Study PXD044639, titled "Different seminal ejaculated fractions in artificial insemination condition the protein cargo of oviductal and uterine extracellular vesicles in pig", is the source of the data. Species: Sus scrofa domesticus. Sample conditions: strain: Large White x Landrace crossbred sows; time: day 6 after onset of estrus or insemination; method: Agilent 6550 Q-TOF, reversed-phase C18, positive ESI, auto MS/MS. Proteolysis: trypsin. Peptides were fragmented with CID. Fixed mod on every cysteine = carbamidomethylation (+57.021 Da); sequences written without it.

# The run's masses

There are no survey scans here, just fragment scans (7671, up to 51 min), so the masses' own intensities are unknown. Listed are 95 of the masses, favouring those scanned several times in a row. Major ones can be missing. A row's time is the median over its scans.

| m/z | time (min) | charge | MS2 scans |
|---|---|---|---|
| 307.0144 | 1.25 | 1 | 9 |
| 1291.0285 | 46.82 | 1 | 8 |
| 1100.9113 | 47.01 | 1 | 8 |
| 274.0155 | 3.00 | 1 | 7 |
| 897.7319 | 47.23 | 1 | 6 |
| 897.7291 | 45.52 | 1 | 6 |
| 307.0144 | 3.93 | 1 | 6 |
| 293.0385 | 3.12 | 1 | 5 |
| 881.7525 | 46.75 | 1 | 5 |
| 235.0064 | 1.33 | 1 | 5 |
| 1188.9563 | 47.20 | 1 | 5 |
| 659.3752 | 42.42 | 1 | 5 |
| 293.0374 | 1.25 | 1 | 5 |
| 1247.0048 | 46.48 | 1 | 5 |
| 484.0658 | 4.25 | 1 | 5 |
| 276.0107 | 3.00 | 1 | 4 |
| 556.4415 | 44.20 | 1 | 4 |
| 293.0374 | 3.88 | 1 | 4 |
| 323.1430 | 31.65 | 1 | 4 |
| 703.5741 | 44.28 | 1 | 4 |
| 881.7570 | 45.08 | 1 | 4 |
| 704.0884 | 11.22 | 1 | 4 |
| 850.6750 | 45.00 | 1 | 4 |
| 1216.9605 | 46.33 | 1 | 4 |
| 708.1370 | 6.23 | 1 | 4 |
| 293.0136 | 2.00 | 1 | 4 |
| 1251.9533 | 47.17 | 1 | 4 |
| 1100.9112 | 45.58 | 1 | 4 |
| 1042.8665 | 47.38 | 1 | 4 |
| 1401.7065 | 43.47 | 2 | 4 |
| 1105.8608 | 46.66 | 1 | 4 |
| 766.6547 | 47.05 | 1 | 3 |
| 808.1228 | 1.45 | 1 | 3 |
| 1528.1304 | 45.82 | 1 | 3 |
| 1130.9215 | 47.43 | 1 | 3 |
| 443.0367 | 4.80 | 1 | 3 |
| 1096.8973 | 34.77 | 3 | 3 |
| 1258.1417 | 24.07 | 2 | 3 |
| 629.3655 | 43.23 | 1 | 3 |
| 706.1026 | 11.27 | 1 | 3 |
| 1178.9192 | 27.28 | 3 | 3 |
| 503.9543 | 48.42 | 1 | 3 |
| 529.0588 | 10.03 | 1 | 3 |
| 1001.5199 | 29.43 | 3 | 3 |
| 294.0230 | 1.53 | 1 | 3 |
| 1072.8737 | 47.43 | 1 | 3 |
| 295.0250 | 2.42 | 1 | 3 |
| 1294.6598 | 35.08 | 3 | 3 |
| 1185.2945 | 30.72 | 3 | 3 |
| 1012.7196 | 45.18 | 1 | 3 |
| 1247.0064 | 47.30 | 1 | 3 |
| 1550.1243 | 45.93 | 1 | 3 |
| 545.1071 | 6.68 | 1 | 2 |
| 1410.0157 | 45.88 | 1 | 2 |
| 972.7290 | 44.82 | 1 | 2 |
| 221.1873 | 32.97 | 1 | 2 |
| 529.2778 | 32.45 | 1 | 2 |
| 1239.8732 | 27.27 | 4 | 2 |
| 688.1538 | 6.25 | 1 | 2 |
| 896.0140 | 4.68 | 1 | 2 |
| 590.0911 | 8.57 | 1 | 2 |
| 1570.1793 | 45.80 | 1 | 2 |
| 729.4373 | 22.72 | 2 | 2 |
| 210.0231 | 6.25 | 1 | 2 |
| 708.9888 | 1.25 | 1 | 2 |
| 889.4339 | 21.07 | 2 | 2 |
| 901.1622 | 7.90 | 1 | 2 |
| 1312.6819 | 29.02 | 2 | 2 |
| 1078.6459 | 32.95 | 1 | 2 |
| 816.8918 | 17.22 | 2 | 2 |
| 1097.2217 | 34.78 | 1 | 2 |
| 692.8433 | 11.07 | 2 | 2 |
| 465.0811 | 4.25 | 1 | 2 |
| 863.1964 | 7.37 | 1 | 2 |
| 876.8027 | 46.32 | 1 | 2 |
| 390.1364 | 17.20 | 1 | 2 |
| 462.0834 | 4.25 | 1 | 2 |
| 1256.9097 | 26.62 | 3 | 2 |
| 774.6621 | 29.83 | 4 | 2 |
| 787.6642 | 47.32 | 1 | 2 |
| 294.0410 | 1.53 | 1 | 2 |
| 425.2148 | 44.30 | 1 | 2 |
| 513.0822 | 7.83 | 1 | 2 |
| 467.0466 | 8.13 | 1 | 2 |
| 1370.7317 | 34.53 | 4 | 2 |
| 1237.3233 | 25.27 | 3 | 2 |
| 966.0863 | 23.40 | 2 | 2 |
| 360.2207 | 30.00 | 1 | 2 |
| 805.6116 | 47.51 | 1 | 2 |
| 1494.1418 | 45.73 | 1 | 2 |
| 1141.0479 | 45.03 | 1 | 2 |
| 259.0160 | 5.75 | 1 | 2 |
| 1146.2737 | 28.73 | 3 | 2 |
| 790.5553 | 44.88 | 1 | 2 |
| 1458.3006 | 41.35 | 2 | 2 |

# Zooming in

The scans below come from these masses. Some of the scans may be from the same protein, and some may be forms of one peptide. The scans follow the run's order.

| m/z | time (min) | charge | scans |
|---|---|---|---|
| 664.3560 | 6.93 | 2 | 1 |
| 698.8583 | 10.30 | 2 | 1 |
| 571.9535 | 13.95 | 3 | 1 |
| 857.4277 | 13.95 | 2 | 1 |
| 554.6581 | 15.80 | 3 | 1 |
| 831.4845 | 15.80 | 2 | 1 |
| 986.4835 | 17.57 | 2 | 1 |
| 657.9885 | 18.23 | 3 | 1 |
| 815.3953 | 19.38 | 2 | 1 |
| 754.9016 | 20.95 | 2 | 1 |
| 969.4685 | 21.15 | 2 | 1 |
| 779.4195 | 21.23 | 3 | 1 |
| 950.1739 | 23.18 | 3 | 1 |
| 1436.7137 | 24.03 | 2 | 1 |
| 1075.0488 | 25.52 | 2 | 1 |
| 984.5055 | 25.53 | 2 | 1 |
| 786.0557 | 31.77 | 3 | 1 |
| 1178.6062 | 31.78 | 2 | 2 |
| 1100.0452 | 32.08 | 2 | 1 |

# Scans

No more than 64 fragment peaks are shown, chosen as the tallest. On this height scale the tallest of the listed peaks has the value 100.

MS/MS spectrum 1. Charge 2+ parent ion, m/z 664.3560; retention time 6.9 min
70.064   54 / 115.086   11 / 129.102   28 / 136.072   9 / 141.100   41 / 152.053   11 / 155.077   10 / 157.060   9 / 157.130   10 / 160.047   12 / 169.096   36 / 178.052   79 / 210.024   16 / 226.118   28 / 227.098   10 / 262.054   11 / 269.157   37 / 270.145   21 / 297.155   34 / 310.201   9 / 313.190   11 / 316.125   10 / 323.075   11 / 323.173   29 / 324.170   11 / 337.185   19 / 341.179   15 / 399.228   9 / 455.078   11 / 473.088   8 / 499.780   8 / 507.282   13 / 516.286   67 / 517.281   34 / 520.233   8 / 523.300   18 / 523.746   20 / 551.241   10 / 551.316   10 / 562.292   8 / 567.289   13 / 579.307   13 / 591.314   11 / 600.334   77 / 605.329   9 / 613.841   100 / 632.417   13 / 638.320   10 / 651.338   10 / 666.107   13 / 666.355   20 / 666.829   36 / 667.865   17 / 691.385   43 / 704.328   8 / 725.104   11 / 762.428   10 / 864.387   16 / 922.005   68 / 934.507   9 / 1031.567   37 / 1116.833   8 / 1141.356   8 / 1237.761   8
Labelled peaks: y5 523.300 | y7 691.385 | y8 762.428 | y10 934.507 | y11 1031.567 | y11^2 516.286 | y13^2 600.334 | b3 226.118 | b4 297.155 | b14^2 591.314 | y1-H2O 129.102 | y11-H2O^2 507.282 | internal-PAT 270.145 | internal-APAP 337.185 | imm(P) 70.064
Rank 1: GAPAPATAPAPAAHK
Estimated confidence: very high

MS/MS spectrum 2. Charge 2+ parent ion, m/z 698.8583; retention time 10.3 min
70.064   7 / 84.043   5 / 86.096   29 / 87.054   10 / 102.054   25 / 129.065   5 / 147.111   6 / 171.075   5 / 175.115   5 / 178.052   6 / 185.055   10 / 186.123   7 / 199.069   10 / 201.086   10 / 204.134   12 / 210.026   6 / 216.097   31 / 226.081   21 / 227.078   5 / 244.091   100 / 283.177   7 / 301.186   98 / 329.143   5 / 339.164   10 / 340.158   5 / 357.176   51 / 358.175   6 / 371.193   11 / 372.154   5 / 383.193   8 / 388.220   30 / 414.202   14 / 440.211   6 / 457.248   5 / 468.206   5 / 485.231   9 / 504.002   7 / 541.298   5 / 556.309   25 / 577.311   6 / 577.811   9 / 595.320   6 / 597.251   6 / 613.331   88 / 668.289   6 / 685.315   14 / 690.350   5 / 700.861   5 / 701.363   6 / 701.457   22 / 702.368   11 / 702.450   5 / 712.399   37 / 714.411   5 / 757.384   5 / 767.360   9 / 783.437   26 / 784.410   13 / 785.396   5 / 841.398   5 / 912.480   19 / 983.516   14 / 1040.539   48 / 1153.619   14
Labelled peaks: y1 147.111 | y2 204.134 | y3 301.186 | y4 388.220 | y6 556.309 | y7 613.331 | y8 712.399 | y9 783.437 | y10 912.480 | y11 983.516 | y12 1040.539 | y13 1153.619 | y13^2 577.311 | b2 244.091 | b3 357.176 | b4 414.202 | b5 485.231 | b7 685.315 | b9 841.398 | y2-H2O 186.123 | y3-H2O 283.177 | y4-NH3 371.193 | y7-H2O 595.320 | b2-H2O 226.081 | b3-H2O 339.164 | b5-NH3 468.206 | b6-NH3 597.251 | b7-NH3 668.289 | b8-NH3 767.360 | a1 87.054 | a2 216.097 | precursor-NH3^2 690.350 | internal-GA 129.065 | internal-AE 201.086 | internal-GAEA 329.143 | imm(P) 70.064 | imm(E-H2O) 84.043 | imm(L/I) 86.096 | imm(E) 102.054
Rank 1: NELGAEAVGPASPGK
Estimated confidence: very high

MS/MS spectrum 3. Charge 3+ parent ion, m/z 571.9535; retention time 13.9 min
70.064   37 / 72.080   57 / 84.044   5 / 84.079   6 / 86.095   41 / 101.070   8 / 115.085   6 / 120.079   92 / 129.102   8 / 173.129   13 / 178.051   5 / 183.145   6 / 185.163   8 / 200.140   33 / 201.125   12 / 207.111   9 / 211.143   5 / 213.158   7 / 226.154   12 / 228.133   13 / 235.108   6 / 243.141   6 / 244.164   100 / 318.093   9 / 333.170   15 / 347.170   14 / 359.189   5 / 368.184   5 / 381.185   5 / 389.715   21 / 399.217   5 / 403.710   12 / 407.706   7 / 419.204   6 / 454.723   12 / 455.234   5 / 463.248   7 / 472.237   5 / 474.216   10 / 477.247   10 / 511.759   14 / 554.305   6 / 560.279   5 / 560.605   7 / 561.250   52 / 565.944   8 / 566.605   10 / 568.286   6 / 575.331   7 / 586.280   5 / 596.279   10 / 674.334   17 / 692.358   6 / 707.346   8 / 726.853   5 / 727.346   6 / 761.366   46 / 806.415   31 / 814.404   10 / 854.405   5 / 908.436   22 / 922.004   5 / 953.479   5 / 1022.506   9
Labelled peaks: y2 244.164 | y3 359.189 | y4 474.216 | y5 561.250 | y6 674.334 | y7 761.366 | y7^2 381.185 | y8 908.436 | y8^2 454.723 | b2 201.125 | b6 596.279 | b7^2 347.170 | b8 806.415 | b8^2 403.710 | b9 953.479 | b9^2 477.247 | y1-H2O 129.102 | y2-H2O 226.154 | b10-H2O 1022.506 | b10-H2O^2 511.759 | a2 173.129 | a6 568.286 | precursor-H2O^3 565.944 | internal-FS-CO 207.111 | internal-PL 211.143 | internal-FS 235.108 | internal-SDD 318.093 | imm(P) 70.064 | imm(V) 72.080 | imm(K-NH3) 84.079 | imm(L/I) 86.095 | imm(F) 120.079
Rank 1: VTGHNSPLFSLSDDPK
Estimated confidence: very high

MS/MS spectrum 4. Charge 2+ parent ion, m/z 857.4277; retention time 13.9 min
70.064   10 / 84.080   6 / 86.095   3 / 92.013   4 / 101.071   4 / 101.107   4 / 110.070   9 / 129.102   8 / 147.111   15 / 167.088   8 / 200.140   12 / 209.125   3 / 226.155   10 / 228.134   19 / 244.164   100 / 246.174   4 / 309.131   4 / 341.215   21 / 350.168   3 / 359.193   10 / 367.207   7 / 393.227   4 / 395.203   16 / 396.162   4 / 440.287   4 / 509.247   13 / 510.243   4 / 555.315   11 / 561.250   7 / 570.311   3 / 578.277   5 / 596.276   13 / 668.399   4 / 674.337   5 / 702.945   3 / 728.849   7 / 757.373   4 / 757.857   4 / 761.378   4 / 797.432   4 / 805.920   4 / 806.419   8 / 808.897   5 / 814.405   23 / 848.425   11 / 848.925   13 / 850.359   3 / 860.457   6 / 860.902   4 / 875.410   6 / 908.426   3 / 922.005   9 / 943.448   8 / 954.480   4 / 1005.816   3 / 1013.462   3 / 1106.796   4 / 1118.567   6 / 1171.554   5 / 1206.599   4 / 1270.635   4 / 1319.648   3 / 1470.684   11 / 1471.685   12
The same neutral mass as scan 3, at another charge and at about the same time. Recurring here: scan 3's b6, b8, y2, y3, y5, y6, y7 and y8.
Labelled peaks: y1 147.111 | y2 244.164 | y3 359.193 | y5 561.250 | y6 674.337 | y7 761.378 | y8 908.426 | y10 1118.567 | y12 1319.648 | y13^2 728.849 | y14^2 757.373 | b4 395.203 | b5 509.247 | b6 596.276 | b8 806.419 | b14 1470.684 | y1-H2O 129.102 | y2-H2O 226.155 | b6-H2O 578.277 | a4 367.207 | precursor-H2O^2 848.425 | precursor-NH3^2 848.925 | internal-GHN 309.131 | internal-GHNS 396.162 | imm(P) 70.064 | imm(K-NH3) 84.080 | imm(L/I) 86.095 | imm(K) 101.107 | imm(H) 110.070 | b14 13C 1471.685
Rank 1: VTGHNSPLFSLSDDPK
Estimated confidence: very high

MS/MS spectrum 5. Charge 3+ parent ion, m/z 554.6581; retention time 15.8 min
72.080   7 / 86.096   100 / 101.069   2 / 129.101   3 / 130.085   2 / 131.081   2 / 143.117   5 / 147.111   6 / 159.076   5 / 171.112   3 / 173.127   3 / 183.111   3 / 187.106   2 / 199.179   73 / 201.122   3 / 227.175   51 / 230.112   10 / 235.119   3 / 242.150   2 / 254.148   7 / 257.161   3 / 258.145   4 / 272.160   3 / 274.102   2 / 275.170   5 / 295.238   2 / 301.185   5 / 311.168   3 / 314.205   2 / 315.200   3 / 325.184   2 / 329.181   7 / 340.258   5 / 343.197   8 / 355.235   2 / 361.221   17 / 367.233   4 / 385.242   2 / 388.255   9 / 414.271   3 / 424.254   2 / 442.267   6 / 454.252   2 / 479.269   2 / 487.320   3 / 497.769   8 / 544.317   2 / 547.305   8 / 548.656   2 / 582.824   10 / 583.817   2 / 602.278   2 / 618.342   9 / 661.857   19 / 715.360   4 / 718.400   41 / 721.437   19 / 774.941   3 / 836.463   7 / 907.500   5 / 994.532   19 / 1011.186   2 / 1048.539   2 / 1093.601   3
Labelled peaks: y1 147.111 | y2 275.170 | y3 388.255 | y4 487.320 | y6 721.437 | y6^2 361.221 | y7 836.463 | y8 907.500 | y8^2 454.252 | y9 994.532 | y9^2 497.769 | y10 1093.601 | y10^2 547.305 | y11^2 582.824 | y12^2 618.342 | y13^2 661.857 | y14^2 718.400 | y14^3 479.269 | y15^2 774.941 | b2 227.175 | b3 340.258 | y1-H2O 129.101 | y1-NH3 130.085 | y2-H2O 257.161 | y2-NH3 258.145 | a2 199.179 | precursor-H2O^3 548.656 | internal-SA-CO 131.081 | internal-AV-CO 143.117 | internal-SA 159.076 | internal-AV 171.112 | internal-LS-CO 173.127 | internal-LS-H2O 183.111 | internal-VS 187.106 | internal-LS 201.122 | internal-SAA 230.112 | internal-PH 235.119 | internal-IQ 242.150 | internal-LSA-H2O 254.148 | internal-LSA 272.160 | internal-SAD 274.102 | internal-LLS 314.205 | internal-SAAV 329.181 | internal-LSAA 343.197 | internal-LLSA 385.242 | imm(V) 72.080 | imm(L/I) 86.096
Rank 1: LLLSAAVSADPHVIQK
Estimated confidence: very high

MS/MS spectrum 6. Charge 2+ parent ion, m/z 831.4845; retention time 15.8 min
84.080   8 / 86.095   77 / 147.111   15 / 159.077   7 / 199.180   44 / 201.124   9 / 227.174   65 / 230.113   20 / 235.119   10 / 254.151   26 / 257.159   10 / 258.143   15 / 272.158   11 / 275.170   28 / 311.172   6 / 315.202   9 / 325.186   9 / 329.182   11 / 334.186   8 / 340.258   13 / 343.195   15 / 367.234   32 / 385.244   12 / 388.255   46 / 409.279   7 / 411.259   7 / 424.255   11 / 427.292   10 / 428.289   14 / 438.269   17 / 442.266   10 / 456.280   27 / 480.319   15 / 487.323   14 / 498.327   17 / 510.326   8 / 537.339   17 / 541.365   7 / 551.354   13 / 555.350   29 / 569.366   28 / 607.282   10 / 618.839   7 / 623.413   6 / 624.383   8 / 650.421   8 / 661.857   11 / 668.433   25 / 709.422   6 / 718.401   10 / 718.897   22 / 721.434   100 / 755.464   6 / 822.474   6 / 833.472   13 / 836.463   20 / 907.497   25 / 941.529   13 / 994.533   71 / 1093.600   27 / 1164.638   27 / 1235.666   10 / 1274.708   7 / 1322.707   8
The same neutral mass as scan 5, in a different charge state and at about the same time. Recurring here: that scan's y4, y6, y7, y8, y9, y10, y13^2 and y14^2.
Labelled peaks: y1 147.111 | y2 275.170 | y3 388.255 | y4 487.323 | y5 624.383 | y6 721.434 | y7 836.463 | y8 907.497 | y9 994.533 | y10 1093.600 | y11 1164.638 | y12 1235.666 | y13 1322.707 | y13^2 661.857 | y14^2 718.401 | b2 227.174 | b3 340.258 | b4 427.292 | b5 498.327 | b6 569.366 | b7 668.433 | b8 755.464 | b10 941.529 | b13 1274.708 | y2-H2O 257.159 | y2-NH3 258.143 | b4-H2O 409.279 | b5-H2O 480.319 | b6-H2O 551.354 | b7-H2O 650.421 | a2 199.180 | precursor-H2O^2 822.474 | internal-SA 159.077 | internal-LS 201.124 | internal-SAA 230.113 | internal-PH 235.119 | internal-LSA-H2O 254.151 | internal-LSA 272.158 | internal-SAAV 329.182 | internal-PHV 334.186 | internal-LSAA 343.195 | internal-LLSA 385.244 | imm(K-NH3) 84.080 | imm(L/I) 86.095
Rank 1: LLLSAAVSADPHVIQK
Estimated confidence: very high

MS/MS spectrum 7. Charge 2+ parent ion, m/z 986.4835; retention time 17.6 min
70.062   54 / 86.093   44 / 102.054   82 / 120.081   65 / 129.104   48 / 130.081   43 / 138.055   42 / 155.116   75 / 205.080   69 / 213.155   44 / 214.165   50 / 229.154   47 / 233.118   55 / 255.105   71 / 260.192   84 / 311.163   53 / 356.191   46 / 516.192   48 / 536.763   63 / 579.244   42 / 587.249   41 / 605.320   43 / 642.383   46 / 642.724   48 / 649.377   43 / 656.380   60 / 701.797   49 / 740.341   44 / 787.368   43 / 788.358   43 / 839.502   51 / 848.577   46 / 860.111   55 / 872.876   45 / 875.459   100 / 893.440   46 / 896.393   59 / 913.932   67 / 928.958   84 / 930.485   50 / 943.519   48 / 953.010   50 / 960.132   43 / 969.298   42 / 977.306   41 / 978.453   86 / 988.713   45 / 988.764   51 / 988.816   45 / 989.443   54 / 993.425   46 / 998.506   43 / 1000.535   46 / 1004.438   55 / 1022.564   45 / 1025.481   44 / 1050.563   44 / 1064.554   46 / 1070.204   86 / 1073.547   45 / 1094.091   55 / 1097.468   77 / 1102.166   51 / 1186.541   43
Labelled peaks: y2 260.192 | y5 649.377 | y7 875.459 | y14^2 893.440 | y15^2 928.958 | b5 587.249 | b7 787.368 | b9 1097.468 | imm(P) 70.062 | imm(E) 102.054 | imm(F) 120.081
Rank 1: DARDESIFYPEFNQLK
Estimated confidence: high

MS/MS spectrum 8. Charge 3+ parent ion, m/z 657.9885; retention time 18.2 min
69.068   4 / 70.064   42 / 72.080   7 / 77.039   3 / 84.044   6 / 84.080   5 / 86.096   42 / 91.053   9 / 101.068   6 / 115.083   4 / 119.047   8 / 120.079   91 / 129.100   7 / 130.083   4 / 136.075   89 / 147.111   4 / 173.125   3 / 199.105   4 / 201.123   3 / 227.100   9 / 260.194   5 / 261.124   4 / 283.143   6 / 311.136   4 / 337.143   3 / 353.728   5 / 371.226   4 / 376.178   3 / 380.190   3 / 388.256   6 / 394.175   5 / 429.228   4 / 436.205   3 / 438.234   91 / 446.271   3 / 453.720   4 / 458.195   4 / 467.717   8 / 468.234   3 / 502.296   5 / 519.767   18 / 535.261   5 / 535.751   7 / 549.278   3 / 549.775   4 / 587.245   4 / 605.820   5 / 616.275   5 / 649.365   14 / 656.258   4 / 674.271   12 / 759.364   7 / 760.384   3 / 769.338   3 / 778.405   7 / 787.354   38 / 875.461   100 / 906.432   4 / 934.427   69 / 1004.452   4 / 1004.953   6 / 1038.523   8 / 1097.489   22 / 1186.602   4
The same neutral mass as scan 7, at another charge. Shared peaks include scan 7's b5, b7, b9, y2, y5 and y7.
Labelled peaks: y1 147.111 | y2 260.194 | y3 388.256 | y4 502.296 | y5 649.365 | y6 778.405 | y7 875.461 | y7^2 438.234 | y8 1038.523 | y8^2 519.767 | b4 458.195 | b5 587.245 | b6 674.271 | b7 787.354 | b7^2 394.175 | b8 934.427 | b8^2 467.717 | b9 1097.489 | y1-H2O 129.100 | y3-NH3 371.226 | y6-H2O 760.384 | y7-H2O^2 429.228 | b6-H2O 656.258 | b7-H2O 769.338 | a7 759.364 | a8 906.432 | internal-PE-CO 199.105 | internal-SI 201.123 | internal-PE 227.100 | internal-YP 261.124 | internal-FY-CO 283.143 | internal-FY 311.136 | internal-PEFNQ 616.275 | imm(P) 70.064 | imm(E-H2O) 84.044 | imm(K-NH3) 84.080 | imm(L/I) 86.096 | imm(F) 120.079 | imm(Y) 136.075
Rank 1: DARDESIFYPEFNQLK
Estimated confidence: very high

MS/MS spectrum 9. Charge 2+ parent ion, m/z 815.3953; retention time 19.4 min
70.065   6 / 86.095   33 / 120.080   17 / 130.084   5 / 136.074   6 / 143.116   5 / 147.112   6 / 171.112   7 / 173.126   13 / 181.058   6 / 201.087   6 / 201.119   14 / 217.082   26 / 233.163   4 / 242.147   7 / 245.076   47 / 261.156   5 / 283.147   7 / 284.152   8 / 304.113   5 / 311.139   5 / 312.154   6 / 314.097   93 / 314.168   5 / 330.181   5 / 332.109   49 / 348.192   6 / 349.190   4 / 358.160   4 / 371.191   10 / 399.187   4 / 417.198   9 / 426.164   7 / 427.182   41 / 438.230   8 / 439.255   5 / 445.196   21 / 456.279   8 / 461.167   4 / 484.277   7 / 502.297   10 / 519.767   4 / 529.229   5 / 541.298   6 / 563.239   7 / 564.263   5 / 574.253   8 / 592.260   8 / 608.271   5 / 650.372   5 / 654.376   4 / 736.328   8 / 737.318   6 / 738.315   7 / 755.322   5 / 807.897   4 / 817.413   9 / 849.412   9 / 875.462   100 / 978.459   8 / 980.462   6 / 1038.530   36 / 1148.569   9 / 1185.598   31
Relative to scan 8, the neutral mass is about 342.17 Da lighter. The peaks in common include scan 8's y1, y4, y7, y7^2, y8 and y8^2. Shifted by that mass: scan 8's b5 to 245.076 (b2 here), b6 to 332.109 (b3 here), b7 to 445.196 (b4 here), b8 to 592.260 (b5 here), b9 to 755.322 (b6 here).
Labelled peaks: y1 147.112 | y4 502.297 | y7 875.462 | y7^2 438.230 | y8 1038.530 | y8^2 519.767 | y9 1185.598 | b2 245.076 | b3 332.109 | b4 445.196 | b5 592.260 | b6 755.322 | y1-NH3 130.084 | b3-H2O 314.097 | b4-H2O 427.182 | b5-H2O 574.253 | b6-H2O 737.318 | a2 217.082 | a3 304.113 | a4 417.198 | a5 564.263 | internal-FY 311.139 | internal-SIF-H2O 330.181 | internal-SIF 348.192 | imm(P) 70.065 | imm(L/I) 86.095 | imm(F) 120.080 | imm(Y) 136.074
Rank 1: DESIFYPEFNQLK
Estimated confidence: very high

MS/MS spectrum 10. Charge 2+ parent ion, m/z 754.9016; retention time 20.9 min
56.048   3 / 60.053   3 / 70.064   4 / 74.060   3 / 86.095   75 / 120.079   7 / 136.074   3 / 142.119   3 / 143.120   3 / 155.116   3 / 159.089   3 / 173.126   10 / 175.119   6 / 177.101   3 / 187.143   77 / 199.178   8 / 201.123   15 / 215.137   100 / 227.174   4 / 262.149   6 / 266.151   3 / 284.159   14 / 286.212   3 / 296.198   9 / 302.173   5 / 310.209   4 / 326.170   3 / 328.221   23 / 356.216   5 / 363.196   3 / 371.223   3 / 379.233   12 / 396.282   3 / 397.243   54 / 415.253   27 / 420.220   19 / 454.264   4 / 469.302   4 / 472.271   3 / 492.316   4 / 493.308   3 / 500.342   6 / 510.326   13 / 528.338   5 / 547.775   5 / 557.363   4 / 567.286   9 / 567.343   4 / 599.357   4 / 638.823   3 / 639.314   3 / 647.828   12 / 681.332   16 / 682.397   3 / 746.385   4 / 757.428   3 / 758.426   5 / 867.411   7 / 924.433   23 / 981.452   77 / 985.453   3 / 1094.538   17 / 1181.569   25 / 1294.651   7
Labelled peaks: y1 175.119 | y2 262.149 | y3 363.196 | y4 420.220 | y5 567.286 | y6 681.332 | y7 867.411 | y8 924.433 | y9 981.452 | y10 1094.538 | y10^2 547.775 | y11 1181.569 | y12 1294.651 | y12^2 647.828 | b2 215.137 | b3 328.221 | b4 415.253 | b5 528.338 | y12-H2O^2 638.823 | y12-NH3^2 639.314 | b3-H2O 310.209 | b4-H2O 397.243 | b5-H2O 510.326 | b6-H2O 567.343 | a1 74.060 | a2 187.143 | a5 500.342 | precursor-NH3^2 746.385 | internal-LS-CO 173.126 | internal-LS 201.123 | internal-LL 227.174 | imm(L/I) 86.095 | imm(F) 120.079 | imm(W) 159.089
Rank 1: TLLSIGGWNFGTSR
Estimated confidence: very high

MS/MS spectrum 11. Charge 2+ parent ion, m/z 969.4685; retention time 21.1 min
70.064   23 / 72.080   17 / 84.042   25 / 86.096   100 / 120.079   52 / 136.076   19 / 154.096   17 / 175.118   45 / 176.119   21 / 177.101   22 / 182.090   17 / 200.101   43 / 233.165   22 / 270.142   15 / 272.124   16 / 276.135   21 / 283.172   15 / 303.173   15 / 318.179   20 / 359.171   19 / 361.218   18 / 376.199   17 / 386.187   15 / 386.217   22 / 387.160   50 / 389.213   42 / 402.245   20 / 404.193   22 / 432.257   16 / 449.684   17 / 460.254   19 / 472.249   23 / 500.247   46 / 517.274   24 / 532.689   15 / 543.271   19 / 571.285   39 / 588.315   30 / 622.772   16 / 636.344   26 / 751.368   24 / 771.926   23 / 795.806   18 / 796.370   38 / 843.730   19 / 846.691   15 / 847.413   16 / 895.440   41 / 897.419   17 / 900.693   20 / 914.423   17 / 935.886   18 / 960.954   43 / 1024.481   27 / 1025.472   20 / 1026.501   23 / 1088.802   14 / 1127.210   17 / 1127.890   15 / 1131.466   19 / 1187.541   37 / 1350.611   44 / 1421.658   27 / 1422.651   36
Labelled peaks: y1 175.118 | y2 303.173 | y3 402.245 | y5 636.344 | y6 796.370 | y7 895.440 | y8 1024.481 | y9 1187.541 | y10 1350.611 | y11 1421.658 | b2 200.101 | b4 404.193 | b5 517.274 | b6 588.315 | b7 751.368 | b8 914.423 | b2-H2O 182.090 | b4-H2O 386.187 | b4-NH3 387.160 | b5-NH3 500.247 | b6-NH3 571.285 | b8-NH3 897.419 | b9-H2O 1025.472 | precursor-NH3^2 960.954 | internal-AGF 276.135 | internal-GFL 318.179 | internal-AGFL 389.213 | imm(V) 72.080 | imm(L/I) 86.096 | imm(F) 120.079 | imm(Y) 136.076 | y11 13C 1422.651
Rank 1: QAGFLAYYEVCSFVQR
Estimated confidence: very high

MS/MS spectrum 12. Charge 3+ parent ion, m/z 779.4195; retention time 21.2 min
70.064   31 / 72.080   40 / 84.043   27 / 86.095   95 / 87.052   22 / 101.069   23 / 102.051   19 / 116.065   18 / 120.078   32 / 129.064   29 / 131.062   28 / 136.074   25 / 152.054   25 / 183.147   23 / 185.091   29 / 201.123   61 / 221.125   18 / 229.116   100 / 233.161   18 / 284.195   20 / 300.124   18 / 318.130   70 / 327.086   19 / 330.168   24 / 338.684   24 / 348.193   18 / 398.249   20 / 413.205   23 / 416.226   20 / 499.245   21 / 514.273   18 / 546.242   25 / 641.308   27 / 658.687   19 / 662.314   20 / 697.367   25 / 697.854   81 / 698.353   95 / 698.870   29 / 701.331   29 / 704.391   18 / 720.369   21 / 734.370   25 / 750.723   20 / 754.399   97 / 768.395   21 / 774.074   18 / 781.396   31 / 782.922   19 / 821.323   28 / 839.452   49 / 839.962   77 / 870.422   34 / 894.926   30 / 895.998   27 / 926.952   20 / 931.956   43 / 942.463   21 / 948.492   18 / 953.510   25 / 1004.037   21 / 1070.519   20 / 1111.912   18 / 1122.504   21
Labelled peaks: y10 1070.519 | y14^2 697.854 | y15^2 754.399 | y17^2 839.452 | y18^2 895.998 | y19^2 953.510 | y20^2 1004.037 | b2 229.116 | b3 330.168 | b5 546.242 | b4-H2O 413.205 | b6-H2O 641.308 | a2 201.123 | internal-LGI 284.195 | internal-TTD 318.130 | imm(P) 70.064 | imm(V) 72.080 | imm(L/I) 86.095 | y14^2 13C 698.353
Rank 1: DLTTDLGILPLGGEAVATETHGR
Estimated confidence: high

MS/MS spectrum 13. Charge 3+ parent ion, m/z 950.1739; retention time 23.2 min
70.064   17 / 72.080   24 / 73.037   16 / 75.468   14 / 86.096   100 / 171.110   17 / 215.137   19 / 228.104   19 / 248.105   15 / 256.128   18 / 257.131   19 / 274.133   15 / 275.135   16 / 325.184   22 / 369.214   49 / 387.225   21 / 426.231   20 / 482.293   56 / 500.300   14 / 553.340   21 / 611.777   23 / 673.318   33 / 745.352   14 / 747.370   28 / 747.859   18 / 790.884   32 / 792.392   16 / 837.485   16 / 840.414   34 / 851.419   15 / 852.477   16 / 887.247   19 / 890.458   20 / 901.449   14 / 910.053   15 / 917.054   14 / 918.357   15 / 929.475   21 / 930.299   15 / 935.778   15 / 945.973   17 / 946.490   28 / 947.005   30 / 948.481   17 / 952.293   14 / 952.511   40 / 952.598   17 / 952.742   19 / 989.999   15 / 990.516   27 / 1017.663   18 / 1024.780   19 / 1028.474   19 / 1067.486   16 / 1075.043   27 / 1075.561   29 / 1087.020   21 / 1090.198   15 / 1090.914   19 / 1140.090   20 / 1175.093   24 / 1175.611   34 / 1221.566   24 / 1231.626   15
Labelled peaks: y6 673.318 | y14^2 747.370 | y15^2 790.884 | y16^2 840.414 | y18^2 946.490 | y19^2 989.999 | y21^2 1075.043 | y23^2 1175.093 | y24^2 1231.626 | b4 387.225 | b5 500.300 | b3-H2O 256.128 | b4-H2O 369.214 | b5-H2O 482.293 | b6-H2O 553.340 | b9-H2O 852.477 | internal-TL 215.137 | imm(P) 70.064 | imm(V) 72.080 | imm(L/I) 86.096
Rank 1: TATLLAEGLSLVVSPESIHSVAPENEGK
Estimated confidence: high

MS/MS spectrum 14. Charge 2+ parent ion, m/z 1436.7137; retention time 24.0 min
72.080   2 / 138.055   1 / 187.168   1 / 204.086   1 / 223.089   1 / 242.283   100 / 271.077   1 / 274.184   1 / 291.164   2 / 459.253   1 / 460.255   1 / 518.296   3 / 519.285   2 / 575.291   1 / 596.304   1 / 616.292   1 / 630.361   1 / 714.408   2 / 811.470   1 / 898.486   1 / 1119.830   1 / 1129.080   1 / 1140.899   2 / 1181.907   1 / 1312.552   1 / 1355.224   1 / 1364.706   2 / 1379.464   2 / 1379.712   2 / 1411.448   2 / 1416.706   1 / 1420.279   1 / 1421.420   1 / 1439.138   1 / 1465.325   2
Labelled peaks: y5 518.296 | y7 714.408 | y8 811.470 | y9 898.486 | y22^2 1129.080 | b5 616.292 | imm(V) 72.080
Rank 1: EPLFEPVTSLDSFGNLEVSPPVTVNGK
Estimated confidence: low

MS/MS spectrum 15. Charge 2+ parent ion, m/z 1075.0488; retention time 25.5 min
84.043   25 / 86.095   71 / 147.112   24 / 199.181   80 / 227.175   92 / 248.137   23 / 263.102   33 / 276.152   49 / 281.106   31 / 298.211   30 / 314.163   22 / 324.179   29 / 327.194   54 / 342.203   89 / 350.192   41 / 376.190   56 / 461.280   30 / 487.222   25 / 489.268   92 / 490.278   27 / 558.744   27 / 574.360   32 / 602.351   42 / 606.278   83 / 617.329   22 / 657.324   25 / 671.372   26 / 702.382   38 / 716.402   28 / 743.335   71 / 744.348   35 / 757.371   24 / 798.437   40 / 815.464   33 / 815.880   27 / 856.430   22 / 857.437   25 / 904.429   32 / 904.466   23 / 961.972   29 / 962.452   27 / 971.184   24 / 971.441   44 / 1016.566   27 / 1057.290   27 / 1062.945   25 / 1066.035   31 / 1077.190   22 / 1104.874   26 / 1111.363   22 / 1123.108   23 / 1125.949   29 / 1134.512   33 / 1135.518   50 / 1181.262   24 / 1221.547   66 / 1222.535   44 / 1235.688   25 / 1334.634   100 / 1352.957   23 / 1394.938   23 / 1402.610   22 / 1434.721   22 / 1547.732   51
Labelled peaks: y1 147.112 | y2 276.152 | y5 606.278 | y6 743.335 | y7 856.430 | y8 971.441 | y9 1134.512 | y10 1221.547 | y11 1334.634 | y13 1547.732 | y15^2 904.466 | y16^2 961.972 | b2 227.175 | b3 342.203 | b4 489.268 | b5 602.351 | b6 716.402 | b7 815.464 | b7-NH3 798.437 | a2 199.181 | a5 574.360 | precursor-H2O^2 1066.035 | internal-DF 263.102 | imm(E-H2O) 84.043 | imm(L/I) 86.095
Rank 1: LLDFINVLSYDLHGSWEK
Estimated confidence: very high

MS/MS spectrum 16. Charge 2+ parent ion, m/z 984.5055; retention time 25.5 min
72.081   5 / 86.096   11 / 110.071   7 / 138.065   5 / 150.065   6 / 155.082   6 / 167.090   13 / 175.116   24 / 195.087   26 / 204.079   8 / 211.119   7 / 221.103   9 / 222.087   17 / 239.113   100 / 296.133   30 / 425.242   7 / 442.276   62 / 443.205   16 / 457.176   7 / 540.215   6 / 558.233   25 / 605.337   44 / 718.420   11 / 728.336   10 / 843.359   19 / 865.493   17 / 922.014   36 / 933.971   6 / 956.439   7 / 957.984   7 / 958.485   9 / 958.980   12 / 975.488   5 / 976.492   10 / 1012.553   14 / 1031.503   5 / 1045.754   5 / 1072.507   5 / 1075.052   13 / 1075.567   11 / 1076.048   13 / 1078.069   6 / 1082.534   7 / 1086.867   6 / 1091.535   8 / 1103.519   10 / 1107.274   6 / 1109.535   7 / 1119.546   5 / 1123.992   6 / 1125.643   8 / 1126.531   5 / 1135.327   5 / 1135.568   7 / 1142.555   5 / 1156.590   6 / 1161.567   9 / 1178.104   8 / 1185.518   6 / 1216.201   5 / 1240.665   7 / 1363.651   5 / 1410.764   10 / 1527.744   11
Labelled peaks: y1 175.116 | y4 442.276 | y5 605.337 | y6 718.420 | y7 865.493 | y8 1012.553 | y9 1125.643 | y10 1240.665 | y12 1410.764 | y16^2 933.971 | b2 239.113 | b3 296.133 | b4 443.205 | b5 558.233 | b7 728.336 | b8 843.359 | b9 956.439 | b10 1103.519 | b12 1363.651 | y4-NH3 425.242 | b2-H2O 221.103 | b5-H2O 540.215 | a2 211.119 | precursor-H2O^2 975.488 | internal-PG 155.082 | internal-HG-CO 167.090 | internal-HG 195.087 | imm(L/I) 86.096 | imm(H) 110.071
Rank 1: THGFDGLDLFFLYPGLR
Estimated confidence: very high

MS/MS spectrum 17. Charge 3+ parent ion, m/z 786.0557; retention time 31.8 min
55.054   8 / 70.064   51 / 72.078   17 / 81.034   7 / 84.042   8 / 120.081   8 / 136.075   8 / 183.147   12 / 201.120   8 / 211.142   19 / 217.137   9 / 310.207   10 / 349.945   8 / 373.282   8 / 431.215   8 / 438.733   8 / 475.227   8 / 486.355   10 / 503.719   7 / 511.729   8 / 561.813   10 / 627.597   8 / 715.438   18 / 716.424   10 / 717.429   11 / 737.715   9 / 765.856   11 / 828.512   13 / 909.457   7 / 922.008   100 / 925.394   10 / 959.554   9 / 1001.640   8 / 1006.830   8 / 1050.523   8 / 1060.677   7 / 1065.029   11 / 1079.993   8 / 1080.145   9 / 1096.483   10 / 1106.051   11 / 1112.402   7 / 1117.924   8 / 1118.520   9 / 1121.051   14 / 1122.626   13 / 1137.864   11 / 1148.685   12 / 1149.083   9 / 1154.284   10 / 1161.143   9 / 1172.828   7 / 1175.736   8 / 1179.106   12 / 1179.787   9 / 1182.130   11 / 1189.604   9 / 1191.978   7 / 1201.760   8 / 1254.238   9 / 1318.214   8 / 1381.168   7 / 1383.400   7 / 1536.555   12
Labelled peaks: y3 373.282 | y4 486.355 | y6 715.438 | y7 828.512 | y8 959.554 | y9 1122.626 | y9^2 561.813 | y12^2 716.424 | b9 925.394 | imm(P) 70.064 | imm(V) 72.078 | imm(F) 120.081 | imm(Y) 136.075
Rank 1: GTFCGTGPFPLVYMLNDLLLK
Estimated confidence: high

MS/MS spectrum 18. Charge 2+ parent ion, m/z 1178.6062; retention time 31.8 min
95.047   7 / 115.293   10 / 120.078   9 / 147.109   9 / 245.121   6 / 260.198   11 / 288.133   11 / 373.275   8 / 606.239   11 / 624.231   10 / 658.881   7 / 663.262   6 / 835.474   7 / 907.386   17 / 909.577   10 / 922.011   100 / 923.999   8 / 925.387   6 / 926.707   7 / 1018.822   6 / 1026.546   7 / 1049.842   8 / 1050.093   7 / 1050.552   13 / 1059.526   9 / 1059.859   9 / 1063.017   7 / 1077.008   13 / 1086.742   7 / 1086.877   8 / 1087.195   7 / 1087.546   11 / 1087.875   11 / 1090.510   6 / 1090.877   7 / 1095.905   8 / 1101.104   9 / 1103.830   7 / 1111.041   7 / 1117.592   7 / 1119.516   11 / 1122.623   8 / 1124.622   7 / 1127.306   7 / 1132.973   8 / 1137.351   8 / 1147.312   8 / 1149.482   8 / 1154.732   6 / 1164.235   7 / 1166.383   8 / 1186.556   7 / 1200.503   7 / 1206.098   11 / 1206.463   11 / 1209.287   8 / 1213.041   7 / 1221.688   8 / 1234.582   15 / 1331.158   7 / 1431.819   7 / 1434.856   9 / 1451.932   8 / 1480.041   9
Same neutral mass as scan 17, at another charge and at about the same time. Shared peaks include that scan's b9, y3 and y9.
Labelled peaks: y2 260.198 | y3 373.275 | y9 1122.623 | y10 1221.688 | y12 1431.819 | b9 925.387 | b12 1234.582 | y11-H2O^2 658.881 | b3-H2O 288.133 | b6-H2O 606.239 | b7-H2O 663.262 | b9-H2O 907.386 | imm(F) 120.078
Rank 1: GTFCGTGPFPLVYMLNDLLLK
Estimated confidence: high

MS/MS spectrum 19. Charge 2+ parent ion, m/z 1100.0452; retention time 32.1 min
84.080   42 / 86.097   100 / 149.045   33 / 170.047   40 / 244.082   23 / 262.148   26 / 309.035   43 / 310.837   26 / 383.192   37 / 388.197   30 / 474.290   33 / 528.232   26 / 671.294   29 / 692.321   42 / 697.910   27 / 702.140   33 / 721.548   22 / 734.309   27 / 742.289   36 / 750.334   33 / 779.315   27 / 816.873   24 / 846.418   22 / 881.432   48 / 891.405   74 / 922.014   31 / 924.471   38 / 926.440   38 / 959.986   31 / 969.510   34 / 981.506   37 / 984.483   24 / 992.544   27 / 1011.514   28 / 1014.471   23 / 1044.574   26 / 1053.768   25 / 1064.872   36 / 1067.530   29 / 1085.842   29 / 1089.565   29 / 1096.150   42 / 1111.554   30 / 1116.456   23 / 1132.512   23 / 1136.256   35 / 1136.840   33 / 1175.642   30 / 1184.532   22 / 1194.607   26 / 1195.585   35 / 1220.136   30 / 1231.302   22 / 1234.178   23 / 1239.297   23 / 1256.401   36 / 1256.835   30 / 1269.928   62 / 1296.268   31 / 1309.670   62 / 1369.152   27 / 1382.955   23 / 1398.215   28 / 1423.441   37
Labelled peaks: y2 262.148 | y7 881.432 | y9 1067.530 | y10 1195.585 | b8 891.405 | imm(L/I) 86.097
Rank 1: SFDELGEIIQSVYEDLVSR
Estimated confidence: high

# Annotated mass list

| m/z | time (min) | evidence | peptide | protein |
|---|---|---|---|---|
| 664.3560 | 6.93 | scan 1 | GAPAPATAPAPAAHK | H1-10 |
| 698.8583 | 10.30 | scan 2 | NELGAEAVGPASPGK | OVGP1 |
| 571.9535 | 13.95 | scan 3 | VTGHNSPLFSLSDDPK | OVGP1 |
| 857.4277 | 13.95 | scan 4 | VTGHNSPLFSLSDDPK | OVGP1 |
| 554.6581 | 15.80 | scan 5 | LLLSAAVSADPHVIQK | OVGP1 |
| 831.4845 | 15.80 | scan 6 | LLLSAAVSADPHVIQK | OVGP1 |
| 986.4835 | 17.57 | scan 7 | DARDESIFYPEFNQLK | OVGP1 |
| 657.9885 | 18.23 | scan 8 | DARDESIFYPEFNQLK | OVGP1 |
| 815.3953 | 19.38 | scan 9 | DESIFYPEFNQLK | OVGP1 |
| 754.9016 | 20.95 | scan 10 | TLLSIGGWNFGTSR | OVGP1 |
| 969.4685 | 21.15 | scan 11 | QAGFLAYYEVCSFVQR | OVGP1 |
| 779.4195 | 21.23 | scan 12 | DLTTDLGILPLGGEAVATETHGR | OVGP1 |
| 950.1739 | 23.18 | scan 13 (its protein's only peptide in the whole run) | TATLLAEGLSLVVSPESIHSVAPENEGK | TMEM43 (rests on one peptide) |
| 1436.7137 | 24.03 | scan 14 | EPLFEPVTSLDSFGNLEVSPPVTVNGK (uncertain) | Protein-arginine deiminase (A0A8D1EJ03), if the peptide is right |
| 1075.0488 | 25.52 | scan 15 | LLDFINVLSYDLHGSWEK | OVGP1 |
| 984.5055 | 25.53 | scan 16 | THGFDGLDLFFLYPGLR | OVGP1 |
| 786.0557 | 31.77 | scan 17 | GTFCGTGPFPLVYMLNDLLLK | OVGP1 |
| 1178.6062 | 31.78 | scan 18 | GTFCGTGPFPLVYMLNDLLLK | OVGP1 |
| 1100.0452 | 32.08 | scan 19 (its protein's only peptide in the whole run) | SFDELGEIIQSVYEDLVSR | ACLY (rests on one peptide) |

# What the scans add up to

- Scans 2, 3, 4, 5, 6, 7, 8, 9, 10, 11, 12, 15, 16, 17 and 18: 11 peptides of Oviduct-specific glycoprotein (OVGP1, Q28990). These scans cover residues 70-85, 93-106, 130-146, 179-194, 204-237, 275-289, 293-308, 364-384 and 416-438 of its 527 residues.